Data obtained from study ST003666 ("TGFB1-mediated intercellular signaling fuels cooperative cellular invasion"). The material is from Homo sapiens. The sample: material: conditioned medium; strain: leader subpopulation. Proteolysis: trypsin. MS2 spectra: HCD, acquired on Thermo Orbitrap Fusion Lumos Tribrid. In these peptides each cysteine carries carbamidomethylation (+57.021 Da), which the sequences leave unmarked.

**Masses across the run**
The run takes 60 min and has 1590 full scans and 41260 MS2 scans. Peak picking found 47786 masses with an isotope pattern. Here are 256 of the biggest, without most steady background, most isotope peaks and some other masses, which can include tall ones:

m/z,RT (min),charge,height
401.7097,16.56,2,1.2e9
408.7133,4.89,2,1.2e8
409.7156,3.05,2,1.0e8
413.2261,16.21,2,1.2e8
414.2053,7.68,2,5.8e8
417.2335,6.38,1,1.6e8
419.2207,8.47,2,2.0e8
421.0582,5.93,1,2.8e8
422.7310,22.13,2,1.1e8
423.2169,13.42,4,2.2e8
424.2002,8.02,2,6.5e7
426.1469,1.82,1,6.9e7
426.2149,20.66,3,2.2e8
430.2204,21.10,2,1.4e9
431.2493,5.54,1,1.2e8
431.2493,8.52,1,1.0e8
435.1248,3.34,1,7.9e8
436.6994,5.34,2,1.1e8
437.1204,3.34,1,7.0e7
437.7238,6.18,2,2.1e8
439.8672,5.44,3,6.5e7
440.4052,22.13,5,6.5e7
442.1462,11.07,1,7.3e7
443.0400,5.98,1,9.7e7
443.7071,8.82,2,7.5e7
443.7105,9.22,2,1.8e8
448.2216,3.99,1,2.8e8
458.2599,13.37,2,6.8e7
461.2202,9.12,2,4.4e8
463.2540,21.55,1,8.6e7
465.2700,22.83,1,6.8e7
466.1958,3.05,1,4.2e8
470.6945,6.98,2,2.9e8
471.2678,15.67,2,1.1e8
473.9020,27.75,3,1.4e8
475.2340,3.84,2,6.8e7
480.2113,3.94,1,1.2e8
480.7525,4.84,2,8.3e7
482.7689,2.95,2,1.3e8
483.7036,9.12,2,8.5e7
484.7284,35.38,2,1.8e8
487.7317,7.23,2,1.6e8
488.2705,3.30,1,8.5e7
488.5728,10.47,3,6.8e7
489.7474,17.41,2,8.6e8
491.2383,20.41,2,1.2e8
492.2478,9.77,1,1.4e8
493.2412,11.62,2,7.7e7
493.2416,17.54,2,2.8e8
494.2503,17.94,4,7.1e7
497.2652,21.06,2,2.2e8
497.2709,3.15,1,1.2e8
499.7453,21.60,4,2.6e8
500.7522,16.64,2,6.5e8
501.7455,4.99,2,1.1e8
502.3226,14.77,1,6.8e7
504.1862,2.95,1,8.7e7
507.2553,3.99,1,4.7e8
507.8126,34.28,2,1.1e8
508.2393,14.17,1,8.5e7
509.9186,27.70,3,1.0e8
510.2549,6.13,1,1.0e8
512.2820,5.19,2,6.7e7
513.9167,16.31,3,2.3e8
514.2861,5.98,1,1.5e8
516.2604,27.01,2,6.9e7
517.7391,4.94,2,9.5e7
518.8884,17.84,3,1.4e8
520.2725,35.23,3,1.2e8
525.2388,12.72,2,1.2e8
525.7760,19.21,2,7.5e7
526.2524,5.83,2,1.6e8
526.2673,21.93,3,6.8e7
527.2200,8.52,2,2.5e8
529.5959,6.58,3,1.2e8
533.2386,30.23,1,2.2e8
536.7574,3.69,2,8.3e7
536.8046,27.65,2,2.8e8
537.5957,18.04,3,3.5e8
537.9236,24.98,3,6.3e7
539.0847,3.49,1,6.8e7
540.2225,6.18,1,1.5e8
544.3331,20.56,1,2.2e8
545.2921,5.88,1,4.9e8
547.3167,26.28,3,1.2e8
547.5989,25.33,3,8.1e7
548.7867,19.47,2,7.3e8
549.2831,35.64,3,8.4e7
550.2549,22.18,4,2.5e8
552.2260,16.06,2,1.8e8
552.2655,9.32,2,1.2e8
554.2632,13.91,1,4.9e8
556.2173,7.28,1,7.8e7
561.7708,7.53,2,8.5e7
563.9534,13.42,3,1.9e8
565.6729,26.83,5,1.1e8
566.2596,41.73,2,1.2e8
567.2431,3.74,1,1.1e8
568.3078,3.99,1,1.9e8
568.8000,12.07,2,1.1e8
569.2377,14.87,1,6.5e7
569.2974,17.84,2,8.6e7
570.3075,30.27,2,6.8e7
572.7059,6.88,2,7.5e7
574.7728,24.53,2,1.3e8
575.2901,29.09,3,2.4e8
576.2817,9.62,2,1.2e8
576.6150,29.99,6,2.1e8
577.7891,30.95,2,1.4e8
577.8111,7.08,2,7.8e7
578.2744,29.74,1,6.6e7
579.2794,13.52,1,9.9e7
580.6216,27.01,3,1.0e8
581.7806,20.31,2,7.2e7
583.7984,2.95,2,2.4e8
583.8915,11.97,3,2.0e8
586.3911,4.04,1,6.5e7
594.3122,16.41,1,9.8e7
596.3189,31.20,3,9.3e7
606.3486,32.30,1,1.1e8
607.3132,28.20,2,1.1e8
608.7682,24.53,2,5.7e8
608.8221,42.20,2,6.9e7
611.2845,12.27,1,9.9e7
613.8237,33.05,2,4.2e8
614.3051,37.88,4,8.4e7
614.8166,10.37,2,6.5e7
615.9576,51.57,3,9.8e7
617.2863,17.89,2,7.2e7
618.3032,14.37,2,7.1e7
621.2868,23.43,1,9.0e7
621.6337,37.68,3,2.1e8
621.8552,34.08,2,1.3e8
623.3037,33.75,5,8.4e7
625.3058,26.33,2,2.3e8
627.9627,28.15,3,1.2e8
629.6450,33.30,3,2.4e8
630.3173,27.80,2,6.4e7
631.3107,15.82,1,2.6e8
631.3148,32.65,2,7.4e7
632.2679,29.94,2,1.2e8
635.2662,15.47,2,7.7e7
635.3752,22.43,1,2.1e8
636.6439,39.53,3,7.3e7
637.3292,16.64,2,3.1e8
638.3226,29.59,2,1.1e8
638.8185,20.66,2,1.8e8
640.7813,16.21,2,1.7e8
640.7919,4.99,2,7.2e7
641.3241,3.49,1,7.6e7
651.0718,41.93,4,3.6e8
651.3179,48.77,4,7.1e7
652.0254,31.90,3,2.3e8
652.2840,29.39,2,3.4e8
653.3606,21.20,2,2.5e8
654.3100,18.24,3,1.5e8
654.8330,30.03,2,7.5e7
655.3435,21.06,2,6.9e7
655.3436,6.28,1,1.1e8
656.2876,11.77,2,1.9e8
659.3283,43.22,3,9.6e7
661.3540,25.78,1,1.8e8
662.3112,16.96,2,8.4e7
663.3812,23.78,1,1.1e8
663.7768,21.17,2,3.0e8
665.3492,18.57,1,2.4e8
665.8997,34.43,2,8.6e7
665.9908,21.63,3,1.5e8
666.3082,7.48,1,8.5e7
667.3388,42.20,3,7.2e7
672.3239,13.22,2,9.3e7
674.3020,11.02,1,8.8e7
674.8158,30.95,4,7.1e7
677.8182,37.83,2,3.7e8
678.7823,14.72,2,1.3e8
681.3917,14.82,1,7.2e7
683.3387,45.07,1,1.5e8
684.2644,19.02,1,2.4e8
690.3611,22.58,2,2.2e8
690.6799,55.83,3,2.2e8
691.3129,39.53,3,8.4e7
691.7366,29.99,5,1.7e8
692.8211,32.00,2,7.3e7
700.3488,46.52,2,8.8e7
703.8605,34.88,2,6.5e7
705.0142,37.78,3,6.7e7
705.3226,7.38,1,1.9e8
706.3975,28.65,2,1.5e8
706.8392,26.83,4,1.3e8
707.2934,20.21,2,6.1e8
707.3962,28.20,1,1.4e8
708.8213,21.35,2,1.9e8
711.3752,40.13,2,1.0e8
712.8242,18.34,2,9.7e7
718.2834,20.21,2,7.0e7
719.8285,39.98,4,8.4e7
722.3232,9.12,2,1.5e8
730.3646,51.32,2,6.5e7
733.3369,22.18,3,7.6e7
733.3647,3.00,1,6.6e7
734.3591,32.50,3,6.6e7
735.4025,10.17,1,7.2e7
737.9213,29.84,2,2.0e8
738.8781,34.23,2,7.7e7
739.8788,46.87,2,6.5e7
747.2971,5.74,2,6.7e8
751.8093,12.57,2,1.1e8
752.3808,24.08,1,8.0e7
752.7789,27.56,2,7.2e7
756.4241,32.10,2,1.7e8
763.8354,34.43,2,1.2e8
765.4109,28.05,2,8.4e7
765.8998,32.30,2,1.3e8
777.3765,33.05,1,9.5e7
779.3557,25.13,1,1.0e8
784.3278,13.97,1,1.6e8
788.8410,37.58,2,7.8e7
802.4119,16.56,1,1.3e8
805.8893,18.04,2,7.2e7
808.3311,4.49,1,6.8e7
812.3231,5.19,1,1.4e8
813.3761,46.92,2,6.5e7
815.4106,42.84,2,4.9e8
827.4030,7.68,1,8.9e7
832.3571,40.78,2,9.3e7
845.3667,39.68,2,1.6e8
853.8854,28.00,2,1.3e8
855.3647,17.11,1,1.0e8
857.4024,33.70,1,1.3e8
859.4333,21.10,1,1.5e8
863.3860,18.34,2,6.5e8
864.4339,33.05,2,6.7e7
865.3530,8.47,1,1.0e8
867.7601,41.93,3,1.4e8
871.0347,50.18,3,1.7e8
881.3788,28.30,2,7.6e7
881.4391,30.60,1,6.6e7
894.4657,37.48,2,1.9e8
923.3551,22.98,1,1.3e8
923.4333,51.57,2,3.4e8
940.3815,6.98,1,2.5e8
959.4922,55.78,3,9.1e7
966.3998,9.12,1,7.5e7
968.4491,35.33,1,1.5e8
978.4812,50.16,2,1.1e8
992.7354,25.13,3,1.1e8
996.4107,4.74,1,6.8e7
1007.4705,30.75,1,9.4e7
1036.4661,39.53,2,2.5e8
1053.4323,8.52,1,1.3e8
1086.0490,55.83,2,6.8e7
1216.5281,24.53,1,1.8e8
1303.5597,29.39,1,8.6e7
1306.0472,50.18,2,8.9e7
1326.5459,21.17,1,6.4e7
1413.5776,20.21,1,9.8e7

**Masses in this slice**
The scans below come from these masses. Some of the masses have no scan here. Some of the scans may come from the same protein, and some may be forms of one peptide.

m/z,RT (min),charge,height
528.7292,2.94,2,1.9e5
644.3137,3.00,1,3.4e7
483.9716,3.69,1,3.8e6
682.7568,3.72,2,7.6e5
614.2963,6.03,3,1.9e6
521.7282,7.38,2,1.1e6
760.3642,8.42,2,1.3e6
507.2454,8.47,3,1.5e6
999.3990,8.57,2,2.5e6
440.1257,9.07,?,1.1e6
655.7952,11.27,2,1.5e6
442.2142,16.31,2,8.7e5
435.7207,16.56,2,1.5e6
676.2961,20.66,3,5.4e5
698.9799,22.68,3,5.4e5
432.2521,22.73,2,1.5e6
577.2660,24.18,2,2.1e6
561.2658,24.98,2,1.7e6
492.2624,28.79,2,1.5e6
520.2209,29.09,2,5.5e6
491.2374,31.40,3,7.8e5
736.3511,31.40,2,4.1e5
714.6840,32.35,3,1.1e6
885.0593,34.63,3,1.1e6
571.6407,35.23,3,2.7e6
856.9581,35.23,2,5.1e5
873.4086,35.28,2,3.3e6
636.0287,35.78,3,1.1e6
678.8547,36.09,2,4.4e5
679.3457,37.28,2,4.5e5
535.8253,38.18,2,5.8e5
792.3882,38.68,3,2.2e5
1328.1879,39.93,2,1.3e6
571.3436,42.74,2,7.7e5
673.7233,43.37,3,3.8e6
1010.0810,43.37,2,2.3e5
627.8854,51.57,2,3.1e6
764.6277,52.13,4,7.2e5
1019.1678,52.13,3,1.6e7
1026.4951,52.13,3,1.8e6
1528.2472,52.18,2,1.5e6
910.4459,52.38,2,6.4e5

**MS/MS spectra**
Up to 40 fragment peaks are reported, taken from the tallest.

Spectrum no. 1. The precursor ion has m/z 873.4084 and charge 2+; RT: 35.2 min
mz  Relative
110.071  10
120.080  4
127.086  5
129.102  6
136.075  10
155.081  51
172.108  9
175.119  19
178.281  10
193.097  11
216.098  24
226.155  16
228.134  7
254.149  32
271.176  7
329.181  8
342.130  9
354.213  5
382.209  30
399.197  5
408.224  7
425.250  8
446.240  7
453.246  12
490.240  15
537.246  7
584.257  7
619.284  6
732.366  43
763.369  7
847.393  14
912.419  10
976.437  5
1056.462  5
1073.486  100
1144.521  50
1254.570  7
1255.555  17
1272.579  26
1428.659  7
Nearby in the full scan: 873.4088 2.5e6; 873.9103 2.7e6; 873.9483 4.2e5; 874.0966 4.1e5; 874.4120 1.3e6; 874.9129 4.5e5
Peak labels:
m/z 175.119: y1 +R
m/z 490.240: y3 +WE
m/z 619.284: y4 +E
m/z 732.366: y5 +L
m/z 847.393: y6 +D
m/z 976.437: y7 +E
m/z 1073.486: y8 +P
m/z 537.246: y8^2+
m/z 1144.521: y9 +A
m/z 1272.579: y10 +Q
m/z 1428.659: y12 +GV
m/z 763.369: y13^2+ +P
m/z 1056.462: y8-17
m/z 1254.570: y10-18
m/z 1255.555: y10-17
m/z 193.097: a2
m/z 127.086: int. PG-28
m/z 155.081: int. PG
m/z 228.134: int. VQ
m/z 254.149: int. PGV
m/z 342.130: int. PED
m/z 382.209: int. PGVQ
m/z 453.246: int. PGVQA
m/z 584.257: int. PEDLE
m/z 136.075: imm(Y)
Matches:
- GYPGVQAPEDLEWER (99%)

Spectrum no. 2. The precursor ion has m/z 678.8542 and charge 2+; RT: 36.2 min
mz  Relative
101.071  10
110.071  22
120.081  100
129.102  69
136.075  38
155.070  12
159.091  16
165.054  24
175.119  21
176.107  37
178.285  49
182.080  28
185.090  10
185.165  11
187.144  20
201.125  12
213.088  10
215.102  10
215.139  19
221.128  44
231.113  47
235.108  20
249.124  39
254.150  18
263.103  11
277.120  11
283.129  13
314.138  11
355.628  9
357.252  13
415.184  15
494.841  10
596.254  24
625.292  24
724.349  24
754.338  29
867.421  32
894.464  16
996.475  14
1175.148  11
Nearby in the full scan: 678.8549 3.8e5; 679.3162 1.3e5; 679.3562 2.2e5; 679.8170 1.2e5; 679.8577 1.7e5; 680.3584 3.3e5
Peak labels:
m/z 182.080: y1 +Y
m/z 283.129: y2 +T
m/z 596.254: y5 +PDT
m/z 724.349: y6 +K
m/z 894.464: y8 +GL
m/z 249.124: b2 +FT
m/z 231.113: b2-18
m/z 221.128: a2
m/z 415.184: int. PDTT
m/z 120.081: imm(F)
m/z 136.075: imm(Y)
Matches:
- FTLTGLKPDTTY (99%)

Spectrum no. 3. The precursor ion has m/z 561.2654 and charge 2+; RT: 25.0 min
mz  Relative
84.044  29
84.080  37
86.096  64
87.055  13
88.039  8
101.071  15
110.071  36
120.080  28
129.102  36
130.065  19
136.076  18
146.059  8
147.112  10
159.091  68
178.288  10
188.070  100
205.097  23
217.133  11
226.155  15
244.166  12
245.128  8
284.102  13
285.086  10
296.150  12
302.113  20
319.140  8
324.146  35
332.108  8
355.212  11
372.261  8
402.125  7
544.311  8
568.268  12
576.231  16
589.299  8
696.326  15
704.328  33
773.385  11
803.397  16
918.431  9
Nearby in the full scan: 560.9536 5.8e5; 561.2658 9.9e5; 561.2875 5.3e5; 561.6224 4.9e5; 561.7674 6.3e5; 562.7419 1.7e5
Peak labels:
m/z 205.097: y1 +W
m/z 319.140: y2 +N
m/z 226.155: b2 +KP
m/z 589.299: b5 +FSE
m/z 704.328: b6 +D
m/z 803.397: b7 +V
m/z 302.113: y2-17
m/z 355.212: b3-18
m/z 332.108: int. SED
m/z 576.231: int. PFSED
m/z 84.044: imm(E-18)
m/z 84.080: imm(K-17)
m/z 87.055: imm(N)
m/z 88.039: imm(D)
m/z 120.080: imm(F)
m/z 159.091: imm(W)
Matches:
- KPFSEDVNW (99%)

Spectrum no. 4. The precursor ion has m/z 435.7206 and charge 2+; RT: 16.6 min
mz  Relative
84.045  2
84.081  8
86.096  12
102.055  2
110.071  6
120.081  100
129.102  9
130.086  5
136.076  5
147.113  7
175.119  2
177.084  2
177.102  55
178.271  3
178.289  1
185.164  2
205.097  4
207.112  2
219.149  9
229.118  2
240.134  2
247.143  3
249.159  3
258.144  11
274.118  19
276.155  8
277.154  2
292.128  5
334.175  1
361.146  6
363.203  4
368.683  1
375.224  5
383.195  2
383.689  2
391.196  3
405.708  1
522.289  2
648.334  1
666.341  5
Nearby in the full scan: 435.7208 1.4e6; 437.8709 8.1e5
Peak labels:
m/z 147.113: y1 +K
m/z 276.155: y2 +E
m/z 375.224: y3 +V
m/z 522.289: y4 +F
m/z 666.341: y6 +GS
m/z 205.097: b2 +GF
m/z 129.102: y1-18
m/z 130.086: y1-17
m/z 258.144: y2-18
m/z 648.334: y6-18
m/z 177.102: a2
m/z 219.149: int. FV-28
m/z 229.118: int. VE
m/z 247.143: int. FV
m/z 274.118: int. FGS-18
m/z 292.128: int. FGS
m/z 334.175: int. SFV
m/z 391.196: int. GSFV
m/z 84.045: imm(E-18)
m/z 84.081: imm(K-17)
m/z 102.055: imm(E)
m/z 120.081: imm(F)
Matches:
- GFGSFVEK (98%)

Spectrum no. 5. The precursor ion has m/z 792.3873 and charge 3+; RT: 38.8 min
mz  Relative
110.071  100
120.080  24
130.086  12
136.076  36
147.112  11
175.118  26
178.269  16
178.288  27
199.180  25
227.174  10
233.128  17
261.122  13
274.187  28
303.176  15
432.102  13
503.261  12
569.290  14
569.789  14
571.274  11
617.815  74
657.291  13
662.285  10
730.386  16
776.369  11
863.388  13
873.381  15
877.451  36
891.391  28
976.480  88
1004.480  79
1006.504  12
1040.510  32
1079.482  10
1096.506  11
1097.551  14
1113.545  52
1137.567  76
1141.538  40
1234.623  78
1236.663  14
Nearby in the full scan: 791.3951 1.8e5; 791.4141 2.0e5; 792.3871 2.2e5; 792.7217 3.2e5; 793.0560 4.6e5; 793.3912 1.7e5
Peak labels:
m/z 175.118: y1 +R
m/z 303.176: y3 +GA
m/z 503.261: y5 +AE
m/z 730.386: y7 +NL
m/z 877.451: y8 +F
m/z 1040.510: y9 +Y
m/z 1137.567: y10 +P
m/z 569.290: y10^2+
m/z 1234.623: y11 +P
m/z 617.815: y11^2+
m/z 657.291: b7
m/z 891.391: b9 +FS
m/z 1004.480: b10 +L
m/z 1141.538: b11 +H
m/z 571.274: b11^2+
m/z 873.381: b9-18
m/z 976.480: a10
m/z 1113.545: a11
m/z 233.128: int. PY-28
m/z 261.122: int. PY
m/z 110.071: imm(H)
m/z 120.080: imm(F)
m/z 136.076: imm(Y)
m/z 569.789: y10^2+ isotope
Matches:
- REEAGGGFSLHPPYFNLAEGAR (99%)

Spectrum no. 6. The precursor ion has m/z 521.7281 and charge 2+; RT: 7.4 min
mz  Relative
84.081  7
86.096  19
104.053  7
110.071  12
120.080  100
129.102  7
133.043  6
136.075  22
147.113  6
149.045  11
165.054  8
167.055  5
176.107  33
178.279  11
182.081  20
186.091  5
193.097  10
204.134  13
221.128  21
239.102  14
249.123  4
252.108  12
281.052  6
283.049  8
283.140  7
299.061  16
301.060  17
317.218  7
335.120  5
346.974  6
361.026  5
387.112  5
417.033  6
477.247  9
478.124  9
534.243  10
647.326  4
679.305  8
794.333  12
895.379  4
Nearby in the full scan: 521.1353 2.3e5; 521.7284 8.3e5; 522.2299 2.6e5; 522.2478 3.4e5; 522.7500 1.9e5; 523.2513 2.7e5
Peak labels:
m/z 147.113: y1 +K
m/z 204.134: y2 +G
m/z 317.218: y3 +I
m/z 477.247: y4 +C
m/z 679.305: y6 +SD
m/z 794.333: y7 +D
m/z 895.379: y8 +T
m/z 249.123: b2 +FT
m/z 129.102: y1-18
m/z 221.128: a2
m/z 478.124: int. DSDC
m/z 84.081: imm(K-17)
m/z 86.096: imm(L/I)
m/z 120.080: imm(F)
m/z 133.043: imm(C(cam))
Matches:
- FTDSDCIGK (99%)

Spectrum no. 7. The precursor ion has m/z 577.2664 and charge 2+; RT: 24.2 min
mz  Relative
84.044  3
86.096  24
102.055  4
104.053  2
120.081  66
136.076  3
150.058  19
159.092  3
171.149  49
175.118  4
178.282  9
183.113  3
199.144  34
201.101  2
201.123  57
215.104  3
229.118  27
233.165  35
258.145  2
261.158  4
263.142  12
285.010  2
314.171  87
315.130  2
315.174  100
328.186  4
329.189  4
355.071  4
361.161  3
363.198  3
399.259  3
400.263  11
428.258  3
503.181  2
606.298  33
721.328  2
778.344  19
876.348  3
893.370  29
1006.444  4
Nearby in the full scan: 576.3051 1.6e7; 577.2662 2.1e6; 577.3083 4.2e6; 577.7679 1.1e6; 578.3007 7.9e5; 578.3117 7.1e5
Peak labels:
m/z 175.118: y1 +R
m/z 363.198: y3 +TS
m/z 606.298: y5 +GW
m/z 721.328: y6 +D
m/z 361.161: y6^2+
m/z 778.344: y7 +G
m/z 893.370: y8 +D
m/z 1006.444: y9 +L
m/z 261.158: b2 +FL
m/z 876.348: y8-17
m/z 233.165: a2
m/z 86.096: imm(L/I)
m/z 120.081: imm(F)
m/z 159.092: imm(W)
Matches:
- FLDGDGWTSR (99%)

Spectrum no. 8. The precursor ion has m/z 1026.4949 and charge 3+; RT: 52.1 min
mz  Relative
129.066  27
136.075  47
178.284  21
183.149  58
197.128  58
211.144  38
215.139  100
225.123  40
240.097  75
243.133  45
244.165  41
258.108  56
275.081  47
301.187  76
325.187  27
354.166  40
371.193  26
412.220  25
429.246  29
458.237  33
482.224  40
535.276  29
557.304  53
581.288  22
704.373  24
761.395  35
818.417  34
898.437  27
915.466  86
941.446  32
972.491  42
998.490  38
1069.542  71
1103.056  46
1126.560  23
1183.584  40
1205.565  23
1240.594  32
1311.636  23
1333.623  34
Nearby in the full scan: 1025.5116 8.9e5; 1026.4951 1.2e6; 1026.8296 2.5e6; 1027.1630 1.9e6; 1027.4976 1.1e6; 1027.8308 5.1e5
Peak labels: nothing assigned
Matches: no confident match

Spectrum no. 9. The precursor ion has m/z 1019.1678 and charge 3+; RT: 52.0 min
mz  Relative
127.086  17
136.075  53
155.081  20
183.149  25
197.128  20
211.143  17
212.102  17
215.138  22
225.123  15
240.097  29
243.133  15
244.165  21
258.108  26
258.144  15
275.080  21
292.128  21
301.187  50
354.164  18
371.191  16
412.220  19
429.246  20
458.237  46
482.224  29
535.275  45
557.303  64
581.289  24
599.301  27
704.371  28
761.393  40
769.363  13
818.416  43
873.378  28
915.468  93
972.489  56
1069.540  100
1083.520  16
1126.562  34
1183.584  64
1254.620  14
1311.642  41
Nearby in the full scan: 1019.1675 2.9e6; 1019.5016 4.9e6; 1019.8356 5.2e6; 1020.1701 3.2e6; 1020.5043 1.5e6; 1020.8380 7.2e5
Peak labels:
m/z 244.165: y2 +PK
m/z 301.187: y3 +G
m/z 429.246: y4 +Q
m/z 557.303: y6 +GA
m/z 704.371: y7 +F
m/z 761.393: y8 +G
m/z 818.416: y9 +G
m/z 915.468: y10 +P
m/z 458.237: y10^2+
m/z 972.489: y11 +G
m/z 1069.540: y12 +P
m/z 535.275: y12^2+
m/z 1126.562: y13 +G
m/z 1183.584: y14 +G
m/z 1254.620: y15 +A
m/z 1311.642: y16 +G
m/z 243.133: b2 +EL
m/z 599.301: b5 +EQV
m/z 873.378: b7 +CN
m/z 1083.520: b9 +PI
m/z 412.220: y4-17
m/z 225.123: b2-18
m/z 354.164: b3-18
m/z 482.224: b4-18
m/z 581.289: b5-18
m/z 215.138: a2
m/z 127.086: int. GP-28
m/z 155.081: int. GP
m/z 183.149: int. PI-28
m/z 211.143: int. PI
m/z 212.102: int. NP
m/z 240.097: int. EQ-18
m/z 258.108: int. EQ
m/z 258.144: int. ISG
m/z 275.080: int. CN
m/z 292.128: int. YQ
m/z 371.191: int. LEQ
m/z 136.075: imm(Y)
Matches:
- ELEQVCNPIISGLYQGAGGPGPGGFGAQGPK (99%)

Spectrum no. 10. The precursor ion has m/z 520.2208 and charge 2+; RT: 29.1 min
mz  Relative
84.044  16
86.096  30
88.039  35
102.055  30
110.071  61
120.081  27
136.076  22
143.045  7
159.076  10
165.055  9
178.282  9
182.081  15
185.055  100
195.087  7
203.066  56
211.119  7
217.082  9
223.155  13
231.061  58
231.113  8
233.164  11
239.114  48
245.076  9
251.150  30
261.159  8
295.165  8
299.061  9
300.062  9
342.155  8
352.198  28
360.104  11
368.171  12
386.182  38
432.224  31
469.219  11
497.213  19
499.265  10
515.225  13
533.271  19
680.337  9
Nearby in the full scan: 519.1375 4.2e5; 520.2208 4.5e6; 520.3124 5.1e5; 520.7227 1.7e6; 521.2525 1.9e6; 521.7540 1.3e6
Peak labels:
m/z 182.081: y1 +Y
m/z 295.165: y2 +L
m/z 432.224: y3 +H
m/z 533.271: y4 +T
m/z 680.337: y5 +F
m/z 231.061: b2 +DD
m/z 360.104: b3 +E
m/z 88.039: a1
m/z 203.066: a2
m/z 211.119: int. TH-28
m/z 217.082: int. DE-28
m/z 223.155: int. HL-28
m/z 239.114: int. TH
m/z 245.076: int. DE
m/z 251.150: int. HL
m/z 352.198: int. THL
m/z 368.171: int. FTH-18
m/z 386.182: int. FTH
m/z 499.265: int. FTHL
m/z 515.225: int. EFTH
m/z 84.044: imm(E-18)
m/z 86.096: imm(L/I)
m/z 102.055: imm(E)
m/z 110.071: imm(H)
m/z 120.081: imm(F)
m/z 136.076: imm(Y)
Matches:
- DDEFTHLY (99%)

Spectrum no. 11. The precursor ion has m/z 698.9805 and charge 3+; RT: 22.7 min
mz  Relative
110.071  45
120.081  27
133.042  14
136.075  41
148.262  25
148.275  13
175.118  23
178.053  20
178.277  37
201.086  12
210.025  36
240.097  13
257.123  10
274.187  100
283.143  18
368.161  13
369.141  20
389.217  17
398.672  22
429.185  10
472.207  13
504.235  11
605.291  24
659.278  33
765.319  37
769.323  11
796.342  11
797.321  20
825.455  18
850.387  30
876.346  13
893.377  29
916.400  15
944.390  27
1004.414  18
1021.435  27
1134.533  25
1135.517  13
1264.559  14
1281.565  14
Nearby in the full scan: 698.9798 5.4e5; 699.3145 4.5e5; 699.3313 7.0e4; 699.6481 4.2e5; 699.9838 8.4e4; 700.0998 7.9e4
Peak labels:
m/z 175.118: y1 +R
m/z 274.187: y2 +V
m/z 389.217: y3 +D
m/z 504.235: y4 +D
m/z 605.291: y5 +T
m/z 765.319: y6 +C
m/z 893.377: y7 +Q
m/z 1021.435: y8 +Q
m/z 1134.533: y9 +I
m/z 1281.565: y10 +F
m/z 257.123: b3 +QGA
m/z 796.342: b13^2+
m/z 876.346: y7-17
m/z 1004.414: y8-17
m/z 1264.559: y10-17
m/z 240.097: b3-17
m/z 368.161: b4-18
m/z 369.141: b4-17
m/z 659.278: b6-18
m/z 797.321: b7-17
m/z 398.672: b7-18^2+
m/z 944.390: b8-17
m/z 472.207: b8-18^2+
m/z 201.086: int. AE
m/z 429.185: int. YQH
m/z 110.071: imm(H)
m/z 120.081: imm(F)
m/z 133.042: imm(C(cam))
m/z 136.075: imm(Y)
Matches:
- QGAEYQHFIQQCTDDVR (99%)

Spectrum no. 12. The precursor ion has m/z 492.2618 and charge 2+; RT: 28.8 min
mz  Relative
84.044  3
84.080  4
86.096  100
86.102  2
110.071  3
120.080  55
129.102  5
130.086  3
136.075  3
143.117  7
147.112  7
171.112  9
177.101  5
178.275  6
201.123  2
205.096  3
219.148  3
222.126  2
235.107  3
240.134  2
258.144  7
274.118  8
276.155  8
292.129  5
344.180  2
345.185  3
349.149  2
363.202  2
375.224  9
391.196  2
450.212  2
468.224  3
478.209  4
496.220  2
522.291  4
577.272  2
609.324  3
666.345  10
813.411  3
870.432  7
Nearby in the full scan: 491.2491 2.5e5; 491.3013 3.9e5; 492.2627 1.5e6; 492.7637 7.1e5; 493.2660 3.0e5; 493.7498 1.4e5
Relative to scan 4, this peptide measures about 113.08 Da heavier. Shared peaks include scan 4's y1, y2, y3, y4 and y6.
Peak labels:
m/z 147.112: y1 +K
m/z 276.155: y2 +E
m/z 375.224: y3 +V
m/z 522.291: y4 +F
m/z 609.324: y5 +S
m/z 666.345: y6 +G
m/z 813.411: y7 +F
m/z 870.432: y8 +G
m/z 171.112: b2 +IG
m/z 129.102: y1-18
m/z 130.086: y1-17
m/z 258.144: y2-18
m/z 143.117: a2
m/z 177.101: int. GF-28
m/z 205.096: int. GF
m/z 235.107: int. SF
m/z 274.118: int. FGS-18
m/z 292.129: int. FGS
m/z 349.149: int. GFGS
m/z 391.196: int. GSFV
m/z 84.044: imm(E-18)
m/z 84.080: imm(K-17)
m/z 86.096: imm(L/I)
m/z 120.080: imm(F)
Matches:
- IGFGSFVEK (99%)

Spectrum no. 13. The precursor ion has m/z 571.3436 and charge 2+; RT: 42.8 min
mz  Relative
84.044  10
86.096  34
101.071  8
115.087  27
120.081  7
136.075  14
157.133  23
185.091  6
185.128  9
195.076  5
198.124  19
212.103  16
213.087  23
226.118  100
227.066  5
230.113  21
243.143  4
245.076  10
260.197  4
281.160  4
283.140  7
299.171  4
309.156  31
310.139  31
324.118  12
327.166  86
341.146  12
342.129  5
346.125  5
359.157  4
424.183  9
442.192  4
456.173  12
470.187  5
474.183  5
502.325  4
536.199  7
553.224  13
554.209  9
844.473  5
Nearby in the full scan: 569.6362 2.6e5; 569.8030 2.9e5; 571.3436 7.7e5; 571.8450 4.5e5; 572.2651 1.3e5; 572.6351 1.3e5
Peak labels:
m/z 260.197: y2 +LK
m/z 502.325: y4 +LE
m/z 844.473: y7 +NVE
m/z 185.128: b2 +AL
m/z 157.133: a2
m/z 84.044: imm(E-18)
m/z 86.096: imm(L/I)
Matches:
- ALLNVELELK (65%)

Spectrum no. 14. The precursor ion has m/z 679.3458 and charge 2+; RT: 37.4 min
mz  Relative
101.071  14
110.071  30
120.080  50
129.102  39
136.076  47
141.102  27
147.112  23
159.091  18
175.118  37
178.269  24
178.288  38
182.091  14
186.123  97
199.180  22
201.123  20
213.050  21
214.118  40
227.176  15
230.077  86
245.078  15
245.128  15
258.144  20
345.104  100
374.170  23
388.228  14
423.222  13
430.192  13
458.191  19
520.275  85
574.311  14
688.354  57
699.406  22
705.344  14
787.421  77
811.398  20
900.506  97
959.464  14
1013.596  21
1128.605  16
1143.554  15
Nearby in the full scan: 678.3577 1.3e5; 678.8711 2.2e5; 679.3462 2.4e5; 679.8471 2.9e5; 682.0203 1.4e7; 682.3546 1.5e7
Peak labels:
m/z 175.118: y1 +R
m/z 388.228: y3 +VN
m/z 574.311: y4 +W
m/z 688.354: y5 +N
m/z 787.421: y6 +V
m/z 900.506: y7 +I
m/z 1013.596: y8 +I
m/z 1128.605: y9 +D
m/z 230.077: b2 +ND
m/z 345.104: b3 +D
m/z 458.191: b4 +I
m/z 213.050: b2-17
m/z 430.192: a4
m/z 186.123: int. VN-28
m/z 199.180: int. II-28
m/z 214.118: int. VN
m/z 227.176: int. II
m/z 159.091: imm(W)
Matches:
- NDDIIVNWVNR (99%)

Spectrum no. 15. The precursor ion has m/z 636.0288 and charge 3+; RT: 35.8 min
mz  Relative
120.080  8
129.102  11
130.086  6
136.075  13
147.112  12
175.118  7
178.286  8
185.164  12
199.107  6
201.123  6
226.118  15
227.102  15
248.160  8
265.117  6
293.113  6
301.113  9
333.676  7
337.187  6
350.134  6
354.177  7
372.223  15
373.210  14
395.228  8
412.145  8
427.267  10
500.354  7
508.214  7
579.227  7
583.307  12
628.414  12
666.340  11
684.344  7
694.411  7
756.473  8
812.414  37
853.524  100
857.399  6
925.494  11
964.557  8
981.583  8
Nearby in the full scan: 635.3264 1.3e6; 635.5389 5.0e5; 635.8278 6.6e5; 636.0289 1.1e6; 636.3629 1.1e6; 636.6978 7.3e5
Peak labels:
m/z 175.118: y1 +R
m/z 500.354: y4 +LVL
m/z 628.414: y5 +Q
m/z 756.473: y6 +Q
m/z 853.524: y7 +P
m/z 427.267: y7^2+
m/z 981.583: y8 +Q
m/z 583.307: b5
m/z 812.414: b7 +TQ
m/z 925.494: b8 +I
m/z 964.557: y8-17
m/z 337.187: b3-18
m/z 227.102: b4-17^2+
m/z 666.340: b6-18
m/z 333.676: b6-18^2+
m/z 226.118: int. QP
m/z 354.177: int. QPQ
Matches:
- KPEDITQIQPQQLVLR (99%)

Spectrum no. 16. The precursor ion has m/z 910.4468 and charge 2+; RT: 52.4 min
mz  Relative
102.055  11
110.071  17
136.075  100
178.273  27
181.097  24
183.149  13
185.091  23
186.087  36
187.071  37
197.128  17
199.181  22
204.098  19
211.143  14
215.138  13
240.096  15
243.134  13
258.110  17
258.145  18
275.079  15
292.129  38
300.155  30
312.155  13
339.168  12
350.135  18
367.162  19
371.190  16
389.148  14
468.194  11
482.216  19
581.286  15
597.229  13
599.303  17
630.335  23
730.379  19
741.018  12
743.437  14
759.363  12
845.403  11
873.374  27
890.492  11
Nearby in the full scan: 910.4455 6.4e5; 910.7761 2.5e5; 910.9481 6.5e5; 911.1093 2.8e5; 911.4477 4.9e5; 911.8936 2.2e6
Compared with scan 9, the neutral mass is about 1235.60 Da lighter. Shared peaks include scan 9's b2, b5 and b7.
Peak labels:
m/z 204.098: y2 +QG
m/z 367.162: y3 +Y
m/z 243.134: b2 +EL
m/z 599.303: b5 +EQV
m/z 873.374: b7 +CN
m/z 186.087: y2-18
m/z 187.071: y2-17
m/z 350.135: y3-17
m/z 581.286: b5-18
m/z 102.055: a1
m/z 215.138: a2
m/z 258.145: int. ISG
m/z 371.190: int. LEQ
m/z 136.075: imm(Y)
Matches:
- ELEQVCNPIISGLYQG (90%)

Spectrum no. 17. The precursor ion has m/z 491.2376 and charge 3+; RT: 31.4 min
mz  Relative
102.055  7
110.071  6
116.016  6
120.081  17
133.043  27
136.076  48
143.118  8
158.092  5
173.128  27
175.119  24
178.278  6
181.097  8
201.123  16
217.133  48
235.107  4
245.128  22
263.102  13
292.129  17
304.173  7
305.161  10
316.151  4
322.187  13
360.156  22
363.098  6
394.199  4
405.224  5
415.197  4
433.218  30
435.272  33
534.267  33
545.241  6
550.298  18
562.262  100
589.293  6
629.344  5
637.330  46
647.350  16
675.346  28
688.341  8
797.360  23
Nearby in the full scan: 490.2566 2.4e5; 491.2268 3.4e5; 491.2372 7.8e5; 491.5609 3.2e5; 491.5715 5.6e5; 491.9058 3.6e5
Peak labels:
m/z 175.119: y1 +R
m/z 322.187: y2 +F
m/z 435.272: y3 +L
m/z 550.298: y4 +D
m/z 637.330: y5 +S
m/z 797.360: y6 +C
m/z 304.173: b2 +RF
m/z 433.218: b3 +E
m/z 562.262: b4 +E
m/z 675.346: b5 +L
m/z 158.092: y1-17
m/z 305.161: y2-17
m/z 545.241: b4-17
m/z 405.224: a3
m/z 534.267: a4
m/z 647.350: a5
m/z 316.151: int. SDL
m/z 363.098: int. CSD
m/z 102.055: imm(E)
m/z 120.081: imm(F)
m/z 133.043: imm(C(cam))
Matches:
- RFEELCSDLFR (99%)

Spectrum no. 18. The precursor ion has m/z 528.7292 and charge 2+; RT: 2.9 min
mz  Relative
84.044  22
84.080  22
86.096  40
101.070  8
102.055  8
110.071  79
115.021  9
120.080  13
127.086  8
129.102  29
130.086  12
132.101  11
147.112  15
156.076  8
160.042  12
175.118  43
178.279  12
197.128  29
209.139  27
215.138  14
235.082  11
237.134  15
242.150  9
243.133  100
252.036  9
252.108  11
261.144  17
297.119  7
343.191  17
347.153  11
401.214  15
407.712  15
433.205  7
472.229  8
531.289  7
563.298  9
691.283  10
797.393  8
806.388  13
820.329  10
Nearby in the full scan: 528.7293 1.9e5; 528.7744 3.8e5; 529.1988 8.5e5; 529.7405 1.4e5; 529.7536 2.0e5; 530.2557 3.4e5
Peak labels:
m/z 175.118: y1 +R
m/z 691.283: y6
m/z 820.329: y7 +E
m/z 237.134: b2 +HV
m/z 209.139: a2
m/z 84.044: imm(E-18)
m/z 102.055: imm(E)
m/z 110.071: imm(H)
Matches:
- HVEGPSCDR (55%)

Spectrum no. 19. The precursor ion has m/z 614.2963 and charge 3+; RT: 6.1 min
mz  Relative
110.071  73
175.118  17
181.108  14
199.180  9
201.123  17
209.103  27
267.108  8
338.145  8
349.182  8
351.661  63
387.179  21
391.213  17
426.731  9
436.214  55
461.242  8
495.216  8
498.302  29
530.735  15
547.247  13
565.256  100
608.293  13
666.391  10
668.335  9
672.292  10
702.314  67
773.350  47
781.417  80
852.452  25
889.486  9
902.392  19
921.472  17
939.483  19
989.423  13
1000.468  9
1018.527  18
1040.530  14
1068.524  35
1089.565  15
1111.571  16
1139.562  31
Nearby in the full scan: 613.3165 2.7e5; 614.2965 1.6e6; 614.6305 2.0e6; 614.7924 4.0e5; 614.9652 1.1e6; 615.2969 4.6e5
Peak labels:
m/z 175.118: y1 +R
m/z 349.182: y3 +SS
m/z 436.214: y4 +S
m/z 565.256: y5 +E
m/z 702.314: y6 +H
m/z 351.661: y6^2+
m/z 773.350: y7 +A
m/z 387.179: y7^2+
m/z 902.392: y8 +E
m/z 989.423: y9 +S
m/z 495.216: y9^2+
m/z 530.735: y10^2+ +A
m/z 672.292: y13^2+ +PAD
m/z 498.302: b4
m/z 666.391: b6 +PA
m/z 781.417: b7 +D
m/z 391.213: b7^2+
m/z 852.452: b8 +A
m/z 426.731: b8^2+
m/z 939.483: b9 +S
m/z 1068.524: b10 +E
m/z 1139.562: b11 +A
m/z 547.247: y5-18
m/z 921.472: b9-18
m/z 461.242: b9-18^2+
m/z 199.180: a2
m/z 1040.530: a10
m/z 1111.571: a11
m/z 608.293: parent-18^3+
m/z 181.108: int. AH-28
m/z 209.103: int. AH
m/z 267.108: int. HE
m/z 338.145: int. EAH
m/z 110.071: imm(H)
Matches:
- LLRDPADASEAHESSSR (99%)

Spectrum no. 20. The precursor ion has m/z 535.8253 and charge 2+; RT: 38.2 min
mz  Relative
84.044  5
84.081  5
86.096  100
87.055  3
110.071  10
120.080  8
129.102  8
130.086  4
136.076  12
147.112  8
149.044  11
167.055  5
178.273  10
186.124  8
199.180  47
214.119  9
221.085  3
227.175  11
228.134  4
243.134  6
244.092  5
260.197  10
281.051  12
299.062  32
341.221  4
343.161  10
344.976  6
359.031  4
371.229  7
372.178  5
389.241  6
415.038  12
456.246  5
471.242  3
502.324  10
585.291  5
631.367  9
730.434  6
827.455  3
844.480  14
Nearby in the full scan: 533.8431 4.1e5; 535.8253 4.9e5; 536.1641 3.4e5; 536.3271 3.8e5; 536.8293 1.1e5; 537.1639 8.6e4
Peak labels:
m/z 147.112: y1 +K
m/z 260.197: y2 +L
m/z 389.241: y3 +E
m/z 502.324: y4 +L
m/z 631.367: y5 +E
m/z 730.434: y6 +V
m/z 844.480: y7 +N
m/z 227.175: b2 +LL
m/z 341.221: b3 +N
m/z 129.102: y1-18
m/z 130.086: y1-17
m/z 371.229: y3-18
m/z 827.455: y7-17
m/z 199.180: a2
m/z 186.124: int. NV-28
m/z 214.119: int. NV
m/z 228.134: int. LN
m/z 243.134: int. EL
m/z 343.161: int. NVE
m/z 372.178: int. ELE
m/z 456.246: int. LNVE
m/z 471.242: int. VELE
m/z 84.044: imm(E-18)
m/z 84.081: imm(K-17)
m/z 86.096: imm(L/I)
m/z 87.055: imm(N)
Matches:
- LLNVELELK (99%)

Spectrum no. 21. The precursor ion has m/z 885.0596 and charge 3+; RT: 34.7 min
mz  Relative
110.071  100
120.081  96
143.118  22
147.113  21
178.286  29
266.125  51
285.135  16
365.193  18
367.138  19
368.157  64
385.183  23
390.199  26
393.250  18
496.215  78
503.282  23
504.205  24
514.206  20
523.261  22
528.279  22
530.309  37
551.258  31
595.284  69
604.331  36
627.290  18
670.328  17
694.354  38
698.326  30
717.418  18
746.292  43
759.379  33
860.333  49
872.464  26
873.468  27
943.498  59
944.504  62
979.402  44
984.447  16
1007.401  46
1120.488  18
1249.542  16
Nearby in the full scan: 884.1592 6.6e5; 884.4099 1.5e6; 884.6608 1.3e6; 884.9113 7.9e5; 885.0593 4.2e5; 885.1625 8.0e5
Peak labels:
m/z 147.113: y1 +K
m/z 390.199: y3 +NE
m/z 503.282: y4 +L
m/z 604.331: y5 +T
m/z 717.418: y6 +L
m/z 746.292: b6
m/z 860.333: b7 +N
m/z 1007.401: b8 +F
m/z 504.205: b8^2+
m/z 1120.488: b9 +L
m/z 979.402: a8
m/z 120.081: imm(F)
Matches:
- RDNMNDNFLEGEEENELTLNEK (90%)

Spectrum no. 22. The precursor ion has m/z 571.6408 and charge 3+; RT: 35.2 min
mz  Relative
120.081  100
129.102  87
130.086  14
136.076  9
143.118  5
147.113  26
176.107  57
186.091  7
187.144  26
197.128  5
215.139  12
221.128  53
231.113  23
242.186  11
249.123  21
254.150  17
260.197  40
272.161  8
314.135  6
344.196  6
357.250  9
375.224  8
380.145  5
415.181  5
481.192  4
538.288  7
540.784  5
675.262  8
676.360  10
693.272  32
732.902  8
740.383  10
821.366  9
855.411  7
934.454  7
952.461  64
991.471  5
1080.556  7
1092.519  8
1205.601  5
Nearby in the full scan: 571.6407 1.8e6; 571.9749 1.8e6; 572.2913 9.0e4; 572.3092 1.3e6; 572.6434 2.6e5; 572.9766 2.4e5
Compared with scan 2, this peptide measures about 356.21 Da heavier. Shared peaks include that scan's b2. Shifted by that mass: scan 2's y1 to 538.288 (y4 here), y5 to 952.461 (y8 here), y6 to 1080.556 (y9 here).
Peak labels:
m/z 147.113: y1 +K
m/z 260.197: y2 +I
m/z 375.224: y3 +D
m/z 538.288: y4 +Y
m/z 740.383: y6 +TT
m/z 855.411: y7 +D
m/z 952.461: y8 +P
m/z 1080.556: y9 +K
m/z 540.784: y9^2+
m/z 676.360: y12^2+ +TGL
m/z 732.902: y13^2+ +L
m/z 249.123: b2 +FT
m/z 129.102: y1-18
m/z 130.086: y1-17
m/z 242.186: y2-18
m/z 934.454: y8-18
m/z 231.113: b2-18
m/z 344.196: b3-18
m/z 221.128: a2
m/z 187.144: int. TL-28
m/z 197.128: int. TL-18
m/z 215.139: int. TL
m/z 254.150: int. LTG-18
m/z 272.161: int. LTG
m/z 314.135: int. PDT
m/z 380.145: int. TYD
m/z 415.181: int. PDTT
m/z 481.192: int. DTTY
m/z 693.272: int. PDTTYD
m/z 120.081: imm(F)
m/z 136.076: imm(Y)
Matches:
- FTLTGLKPDTTYDIK (99%)

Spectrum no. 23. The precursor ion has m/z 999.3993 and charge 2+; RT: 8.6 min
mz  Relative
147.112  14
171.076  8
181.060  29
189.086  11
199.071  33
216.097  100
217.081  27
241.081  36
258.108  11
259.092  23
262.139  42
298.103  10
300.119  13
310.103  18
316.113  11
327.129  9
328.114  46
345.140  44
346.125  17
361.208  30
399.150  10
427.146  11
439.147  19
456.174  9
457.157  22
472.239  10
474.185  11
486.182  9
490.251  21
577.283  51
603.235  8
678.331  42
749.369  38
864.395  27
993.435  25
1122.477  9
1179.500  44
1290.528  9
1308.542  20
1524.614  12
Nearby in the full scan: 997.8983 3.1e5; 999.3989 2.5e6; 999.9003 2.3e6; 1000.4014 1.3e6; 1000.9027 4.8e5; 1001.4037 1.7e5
Peak labels:
m/z 147.112: y1 +K
m/z 262.139: y2 +D
m/z 361.208: y3 +V
m/z 490.251: y4 +E
m/z 577.283: y5 +S
m/z 678.331: y6 +T
m/z 749.369: y7 +A
m/z 864.395: y8 +D
m/z 993.435: y9 +E
m/z 1122.477: y10 +E
m/z 1179.500: y11 +G
m/z 1308.542: y12 +E
m/z 1524.614: y14 +SE
m/z 216.097: b2 +SQ
m/z 345.140: b3 +E
m/z 474.185: b4 +E
m/z 472.239: y4-18
m/z 1290.528: y12-18
m/z 199.071: b2-17
m/z 327.129: b3-18
m/z 328.114: b3-17
m/z 456.174: b4-18
m/z 457.157: b4-17
m/z 171.076: int. TS-18
m/z 189.086: int. TS
m/z 217.081: int. ES
m/z 241.081: int. EE-18
m/z 258.108: int. QE
m/z 259.092: int. EE
m/z 298.103: int. EEG-18
m/z 316.113: int. EEG
m/z 346.125: int. EES
Matches:
- SQEESEEGEEDATSEVDK (99%)

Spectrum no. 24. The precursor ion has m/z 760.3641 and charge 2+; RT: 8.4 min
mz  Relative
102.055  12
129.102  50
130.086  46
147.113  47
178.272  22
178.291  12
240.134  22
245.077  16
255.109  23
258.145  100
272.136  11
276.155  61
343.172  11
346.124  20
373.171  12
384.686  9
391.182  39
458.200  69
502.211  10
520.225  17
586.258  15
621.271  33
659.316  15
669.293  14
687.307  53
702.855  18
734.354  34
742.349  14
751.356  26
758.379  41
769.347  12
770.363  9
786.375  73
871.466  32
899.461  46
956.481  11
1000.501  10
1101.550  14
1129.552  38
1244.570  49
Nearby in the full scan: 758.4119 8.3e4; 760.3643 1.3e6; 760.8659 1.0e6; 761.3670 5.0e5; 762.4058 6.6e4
Peak labels:
m/z 147.113: y1 +K
m/z 276.155: y2 +E
m/z 391.182: y3 +D
m/z 520.225: y4 +E
m/z 621.271: y5 +T
m/z 734.354: y6 +L
m/z 702.855: y12^2+
m/z 272.136: b2 +DR
m/z 343.172: b3 +A
m/z 458.200: b4 +D
m/z 586.258: b5 +Q
m/z 687.307: b6 +T
m/z 786.375: b7 +V
m/z 899.461: b8 +L
m/z 1000.501: b9 +T
m/z 1129.552: b10 +E
m/z 1244.570: b11 +D
m/z 129.102: y1-18
m/z 130.086: y1-17
m/z 258.145: y2-18
m/z 373.171: y3-18
m/z 502.211: y4-18
m/z 255.109: b2-17
m/z 669.293: b6-18
m/z 769.347: b7-17
m/z 384.686: b7-18^2+
m/z 758.379: a7
m/z 871.466: a8
m/z 1101.550: a10
m/z 751.356: parent-18^2+
m/z 245.077: int. ED
m/z 346.124: int. TED
m/z 102.055: imm(E)
Matches:
- DRADQTVLTEDEK (99%)

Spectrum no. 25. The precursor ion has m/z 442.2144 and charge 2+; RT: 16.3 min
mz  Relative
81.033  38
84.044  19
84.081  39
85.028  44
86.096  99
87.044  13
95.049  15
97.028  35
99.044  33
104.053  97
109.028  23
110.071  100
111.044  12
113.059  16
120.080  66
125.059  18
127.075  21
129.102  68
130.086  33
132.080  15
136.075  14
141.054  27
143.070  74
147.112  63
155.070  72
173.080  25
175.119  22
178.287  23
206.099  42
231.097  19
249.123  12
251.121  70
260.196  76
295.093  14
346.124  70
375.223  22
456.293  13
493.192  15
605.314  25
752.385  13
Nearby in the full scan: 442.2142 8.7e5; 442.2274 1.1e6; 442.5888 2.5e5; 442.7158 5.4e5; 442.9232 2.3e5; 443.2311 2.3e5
Peak labels:
m/z 147.112: y1 +K
m/z 260.196: y2 +L
m/z 375.223: y3 +D
m/z 605.314: y5 +TE
m/z 752.385: y6 +F
m/z 129.102: y1-18
m/z 130.086: y1-17
m/z 251.121: a2
m/z 346.124: int. TED
m/z 493.192: int. FTED
m/z 84.044: imm(E-18)
m/z 84.081: imm(K-17)
m/z 86.096: imm(L/I)
m/z 104.053: imm(M)
m/z 120.080: imm(F)
Matches:
- MFTEDLK (99%)

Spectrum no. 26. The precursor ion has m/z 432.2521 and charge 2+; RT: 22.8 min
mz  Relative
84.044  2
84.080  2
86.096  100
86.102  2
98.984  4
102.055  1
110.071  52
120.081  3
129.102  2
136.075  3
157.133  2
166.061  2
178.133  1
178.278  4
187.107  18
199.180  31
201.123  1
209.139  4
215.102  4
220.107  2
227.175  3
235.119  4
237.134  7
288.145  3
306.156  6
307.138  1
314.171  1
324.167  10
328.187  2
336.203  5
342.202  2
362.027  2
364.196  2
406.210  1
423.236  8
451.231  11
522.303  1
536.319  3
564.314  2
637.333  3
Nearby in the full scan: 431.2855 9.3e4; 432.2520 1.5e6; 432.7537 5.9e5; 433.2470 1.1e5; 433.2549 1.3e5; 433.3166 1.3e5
Peak labels:
m/z 187.107: y2 +PA
m/z 324.167: y3 +H
m/z 423.236: y4 +V
m/z 522.303: y5 +V
m/z 637.333: y6 +D
m/z 227.175: b2 +LL
m/z 342.202: b3 +D
m/z 306.156: y3-18
m/z 199.180: a2
m/z 209.139: int. VH-28
m/z 215.102: int. DV
m/z 235.119: int. HP
m/z 237.134: int. VH
m/z 314.171: int. DVV
m/z 328.187: int. LDV
m/z 336.203: int. VVH
m/z 451.231: int. DVVH
m/z 86.096: imm(L/I)
m/z 110.071: imm(H)
Matches:
- LLDVVHPA (98%)

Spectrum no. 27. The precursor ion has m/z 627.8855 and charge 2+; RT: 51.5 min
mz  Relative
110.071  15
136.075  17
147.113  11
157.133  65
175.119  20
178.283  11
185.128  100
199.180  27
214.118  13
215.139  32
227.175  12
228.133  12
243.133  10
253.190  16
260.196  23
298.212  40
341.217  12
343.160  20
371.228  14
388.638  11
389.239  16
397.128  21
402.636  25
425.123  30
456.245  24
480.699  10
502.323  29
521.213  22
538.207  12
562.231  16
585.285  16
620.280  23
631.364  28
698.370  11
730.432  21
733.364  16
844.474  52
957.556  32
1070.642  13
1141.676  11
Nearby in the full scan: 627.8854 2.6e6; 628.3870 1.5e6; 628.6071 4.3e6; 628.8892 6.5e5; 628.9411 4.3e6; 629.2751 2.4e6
Against scan 20, the neutral mass is about 184.12 Da heavier. The peaks in common include that scan's y1, y2, y3, y4, y5, y6 and y7.
Peak labels:
m/z 147.113: y1 +K
m/z 260.196: y2 +L
m/z 389.239: y3 +E
m/z 502.323: y4 +L
m/z 631.364: y5 +E
m/z 730.432: y6 +V
m/z 844.474: y7 +N
m/z 957.556: y8 +L
m/z 1070.642: y9 +L
m/z 1141.676: y10 +A
m/z 185.128: b2 +IA
m/z 298.212: b3 +L
m/z 371.228: y3-18
m/z 157.133: a2
m/z 199.180: int. LL-28
m/z 214.118: int. NV
m/z 215.139: int. EL-28
m/z 227.175: int. LL
m/z 228.133: int. LN
m/z 243.133: int. EL
m/z 341.217: int. LLN
m/z 343.160: int. NVE
m/z 456.245: int. LNVE
Matches:
- IALLNVELELK (99%)

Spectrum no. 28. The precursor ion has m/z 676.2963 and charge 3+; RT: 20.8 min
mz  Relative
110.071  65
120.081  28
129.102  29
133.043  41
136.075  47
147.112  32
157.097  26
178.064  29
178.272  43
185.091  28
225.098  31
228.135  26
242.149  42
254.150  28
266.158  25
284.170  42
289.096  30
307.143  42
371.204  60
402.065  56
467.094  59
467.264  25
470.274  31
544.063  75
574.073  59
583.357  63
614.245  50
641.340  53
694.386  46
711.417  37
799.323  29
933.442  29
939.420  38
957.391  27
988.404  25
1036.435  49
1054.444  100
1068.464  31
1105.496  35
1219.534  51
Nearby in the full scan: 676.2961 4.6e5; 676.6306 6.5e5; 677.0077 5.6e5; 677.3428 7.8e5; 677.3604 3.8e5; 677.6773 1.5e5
Peak labels:
m/z 147.112: y1 +K
m/z 307.143: y2 +C
m/z 614.245: y4 +CF
m/z 799.323: y6 +GQ
m/z 957.391: y8 +GT
m/z 1054.444: y9 +P
m/z 129.102: y1-18
m/z 1036.435: y9-18
m/z 254.150: b3-18
m/z 467.264: b6-18
m/z 228.135: int. LGG
m/z 120.081: imm(F)
m/z 133.043: imm(C(cam))
Matches:
- GTLGGVAECQPGTGQCFCK (90%)

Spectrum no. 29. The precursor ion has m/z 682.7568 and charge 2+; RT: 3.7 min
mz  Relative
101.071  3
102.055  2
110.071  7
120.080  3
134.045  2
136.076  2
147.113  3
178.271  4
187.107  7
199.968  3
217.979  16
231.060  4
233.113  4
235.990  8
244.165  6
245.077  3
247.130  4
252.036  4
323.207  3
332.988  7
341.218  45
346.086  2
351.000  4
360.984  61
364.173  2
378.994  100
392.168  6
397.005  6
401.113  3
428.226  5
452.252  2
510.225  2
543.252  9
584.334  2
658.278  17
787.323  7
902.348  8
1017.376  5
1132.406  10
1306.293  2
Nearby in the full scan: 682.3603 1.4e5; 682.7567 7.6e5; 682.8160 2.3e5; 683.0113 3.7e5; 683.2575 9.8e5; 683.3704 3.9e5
Peak labels:
m/z 134.045: y1 +D
m/z 233.113: y2 +V
m/z 428.226: b4
m/z 543.252: b5 +D
m/z 658.278: b6 +D
m/z 787.323: b7 +E
m/z 902.348: b8 +D
m/z 1017.376: b9 +D
m/z 1132.406: b10 +D
m/z 102.055: imm(E)
Matches:
- RAAEDDEDDDVD (99%)

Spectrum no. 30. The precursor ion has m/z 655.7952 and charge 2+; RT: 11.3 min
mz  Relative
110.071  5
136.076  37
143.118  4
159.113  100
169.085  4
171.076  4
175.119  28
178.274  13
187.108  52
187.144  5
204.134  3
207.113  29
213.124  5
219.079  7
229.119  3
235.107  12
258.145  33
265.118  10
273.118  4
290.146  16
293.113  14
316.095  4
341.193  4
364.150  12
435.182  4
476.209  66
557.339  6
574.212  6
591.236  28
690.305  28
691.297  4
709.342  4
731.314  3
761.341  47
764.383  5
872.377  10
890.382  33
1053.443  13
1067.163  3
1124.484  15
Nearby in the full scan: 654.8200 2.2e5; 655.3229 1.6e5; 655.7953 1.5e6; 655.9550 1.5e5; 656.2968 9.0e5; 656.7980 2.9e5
Peak labels:
m/z 175.119: y1 +R
m/z 290.146: y2 +D
m/z 476.209: y4 +GE
m/z 591.236: y5 +D
m/z 690.305: y6 +V
m/z 761.341: y7 +A
m/z 890.382: y8 +E
m/z 1053.443: y9 +Y
m/z 1124.484: y10 +A
m/z 187.108: b2 +SV
m/z 258.145: b3 +A
m/z 273.118: y2-17
m/z 574.212: y5-17
m/z 872.377: y8-18
m/z 159.113: a2
m/z 207.113: int. AY-28
m/z 235.107: int. AY
m/z 265.118: int. YE-28
m/z 293.113: int. YE
m/z 364.150: int. AYE
m/z 136.076: imm(Y)
Matches:
- SVAYEAVDGEDR (99%)

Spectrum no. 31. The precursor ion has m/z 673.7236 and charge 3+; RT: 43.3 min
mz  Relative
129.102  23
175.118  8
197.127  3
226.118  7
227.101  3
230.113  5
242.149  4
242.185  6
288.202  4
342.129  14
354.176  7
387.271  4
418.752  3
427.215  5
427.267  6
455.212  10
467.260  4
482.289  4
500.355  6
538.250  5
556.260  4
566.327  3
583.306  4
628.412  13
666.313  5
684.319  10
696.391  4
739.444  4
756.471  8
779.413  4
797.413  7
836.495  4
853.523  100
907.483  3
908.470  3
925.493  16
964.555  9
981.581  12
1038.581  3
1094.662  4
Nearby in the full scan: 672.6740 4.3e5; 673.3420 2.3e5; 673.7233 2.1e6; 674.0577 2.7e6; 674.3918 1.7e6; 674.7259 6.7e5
Relative to scan 15, this peptide measures about 113.08 Da heavier. Recurring here: that scan's y1, y4, y5, y6, y7, y7^2+ and y8. Shifted by that mass: scan 15's b5 to 696.391 (b6 here), b7 to 925.493 (b8 here), b8 to 1038.581 (b9 here).
Peak labels:
m/z 175.118: y1 +R
m/z 288.202: y2 +L
m/z 387.271: y3 +V
m/z 500.355: y4 +L
m/z 628.412: y5 +Q
m/z 756.471: y6 +Q
m/z 853.523: y7 +P
m/z 427.267: y7^2+
m/z 981.581: y8 +Q
m/z 1094.662: y9 +I
m/z 242.185: b2 +LK
m/z 583.306: b5 +PED
m/z 696.391: b6 +I
m/z 925.493: b8 +TQ
m/z 1038.581: b9 +I
m/z 739.444: y6-17
m/z 836.495: y7-17
m/z 418.752: y7-17^2+
m/z 964.555: y8-17
m/z 907.483: b8-18
m/z 908.470: b8-17
m/z 226.118: int. QP
m/z 227.101: int. PE
m/z 230.113: int. TQ
m/z 242.149: int. QI
m/z 342.129: int. PED
m/z 354.176: int. QPQ
m/z 455.212: int. PEDI
m/z 467.260: int. QIQP
m/z 556.260: int. PEDIT
m/z 566.327: int. PQQLV
m/z 684.319: int. PEDITQ
Matches:
- LKPEDITQIQPQQLVLR (99%)

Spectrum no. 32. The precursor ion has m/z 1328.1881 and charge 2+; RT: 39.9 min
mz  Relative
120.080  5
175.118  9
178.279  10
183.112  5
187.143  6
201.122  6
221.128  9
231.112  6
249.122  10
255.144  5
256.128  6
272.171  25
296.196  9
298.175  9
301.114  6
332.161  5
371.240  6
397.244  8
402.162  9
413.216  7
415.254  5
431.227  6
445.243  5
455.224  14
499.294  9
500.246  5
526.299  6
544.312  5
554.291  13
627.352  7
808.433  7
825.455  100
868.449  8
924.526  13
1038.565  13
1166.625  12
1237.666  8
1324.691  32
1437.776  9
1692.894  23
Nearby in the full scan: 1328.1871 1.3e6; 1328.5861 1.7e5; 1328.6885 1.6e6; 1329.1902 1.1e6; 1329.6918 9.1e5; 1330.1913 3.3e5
Peak labels: nothing assigned
Matches: no reliable match

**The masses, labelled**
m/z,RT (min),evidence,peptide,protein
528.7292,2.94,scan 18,HVEGPSCDR (uncertain),"LAMA5, if the peptide is right"
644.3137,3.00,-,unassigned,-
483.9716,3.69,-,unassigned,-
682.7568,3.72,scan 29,RAAEDDEDDDVD,PTMA
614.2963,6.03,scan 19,LLRDPADASEAHESSSR,CHGB
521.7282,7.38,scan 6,FTDSDCIGK,WARS1
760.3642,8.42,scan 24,DRADQTVLTEDEK,CHGB
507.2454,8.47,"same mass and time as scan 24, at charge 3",DRADQTVLTEDEK,CHGB
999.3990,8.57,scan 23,SQEESEEGEEDATSEVDK,CHGB
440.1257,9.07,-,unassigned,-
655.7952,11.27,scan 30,SVAYEAVDGEDR,PTPRF
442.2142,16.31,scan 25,MFTEDLK,CTSB
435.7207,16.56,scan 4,GFGSFVEK,ITGB1 (or a close relative)
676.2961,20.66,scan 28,GTLGGVAECQPGTGQCFCK,LAMA5
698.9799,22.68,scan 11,QGAEYQHFIQQCTDDVR,COTL1
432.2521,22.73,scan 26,LLDVVHPA,CCT7
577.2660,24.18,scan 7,FLDGDGWTSR,CALR
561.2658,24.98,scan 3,KPFSEDVNW,CHGB
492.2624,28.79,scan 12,IGFGSFVEK,ITGB1 (or a close relative)
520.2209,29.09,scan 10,DDEFTHLY,CALR
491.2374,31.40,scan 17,RFEELCSDLFR,HSPA1A (or a close relative)
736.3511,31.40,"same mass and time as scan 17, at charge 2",RFEELCSDLFR,HSPA1A (or a close relative)
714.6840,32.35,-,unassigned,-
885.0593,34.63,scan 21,RDNMNDNFLEGEEENELTLNEK,CHGB
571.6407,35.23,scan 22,FTLTGLKPDTTYDIK,PTPRF
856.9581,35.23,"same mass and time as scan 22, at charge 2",FTLTGLKPDTTYDIK,PTPRF
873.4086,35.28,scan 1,GYPGVQAPEDLEWER,CHGB
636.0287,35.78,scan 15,KPEDITQIQPQQLVLR,ITGB1
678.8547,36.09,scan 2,FTLTGLKPDTTY,PTPRF
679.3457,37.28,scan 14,NDDIIVNWVNR,PLS3
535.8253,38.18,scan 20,LLNVELELK,CCT7
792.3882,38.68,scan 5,REEAGGGFSLHPPYFNLAEGAR,LAMA5
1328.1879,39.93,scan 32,unassigned,-
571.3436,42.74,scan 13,ALLNVELELK (uncertain),"CCT7, if the peptide is right"
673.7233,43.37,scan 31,LKPEDITQIQPQQLVLR,ITGB1
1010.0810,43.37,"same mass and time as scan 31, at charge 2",LKPEDITQIQPQQLVLR,ITGB1
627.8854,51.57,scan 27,IALLNVELELK,CCT7
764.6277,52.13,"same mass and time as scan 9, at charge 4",ELEQVCNPIISGLYQGAGGPGPGGFGAQGPK,HSPA1A
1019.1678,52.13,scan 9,ELEQVCNPIISGLYQGAGGPGPGGFGAQGPK,HSPA1A
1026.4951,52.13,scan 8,unassigned,-
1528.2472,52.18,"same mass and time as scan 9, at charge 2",ELEQVCNPIISGLYQGAGGPGPGGFGAQGPK,HSPA1A
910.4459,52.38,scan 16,ELEQVCNPIISGLYQG,HSPA1A

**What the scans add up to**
- Scans 1, 3, 19, 21, 23 and 24: 6 peptides of Secretogranin-1 (CHGB, P05060). These scans cover residues 85-101, 259-276, 347-361, 539-560, 574-582 and 641-653 of its 677 residues.
- Scans 2, 22 and 30: 3 peptides of Receptor-type tyrosine-protein phosphatase F (PTPRF, P10586). These scans cover residues 643-654 and 973-987 of its 1907 residues.
- Scans 4, 12, 15 and 31: 4 peptides of Integrin beta-1 (ITGB1, P05556). These scans cover residues 106-122 and 182-190 of its 798 residues. 2 of the peptides could also come from a close relative.
- Scans 5 and 28: 2 peptides of Laminin subunit alpha-5 (LAMA5, O15230). These scans cover residues 36-57 and 782-800 of its 3695 residues. Scan 18 may belong here too.
- Scans 7 and 10: 2 peptides of Calreticulin (CALR, P27797). These scans cover residues 27-36 and 165-172 of its 417 residues.
- Scans 9, 16 and 17: 3 peptides of Heat shock 70 kDa protein 1A (HSPA1A, P0DMV8). These scans cover residues 301-311 and 598-628 of its 641 residues. 1 of the peptides could also come from a close relative.
- Scans 20, 26 and 27: 3 peptides of T-complex protein 1 subunit eta (CCT7, Q99832). These scans cover residues 68-75 and 237-247 of its 543 residues. Scan 13 may belong here too.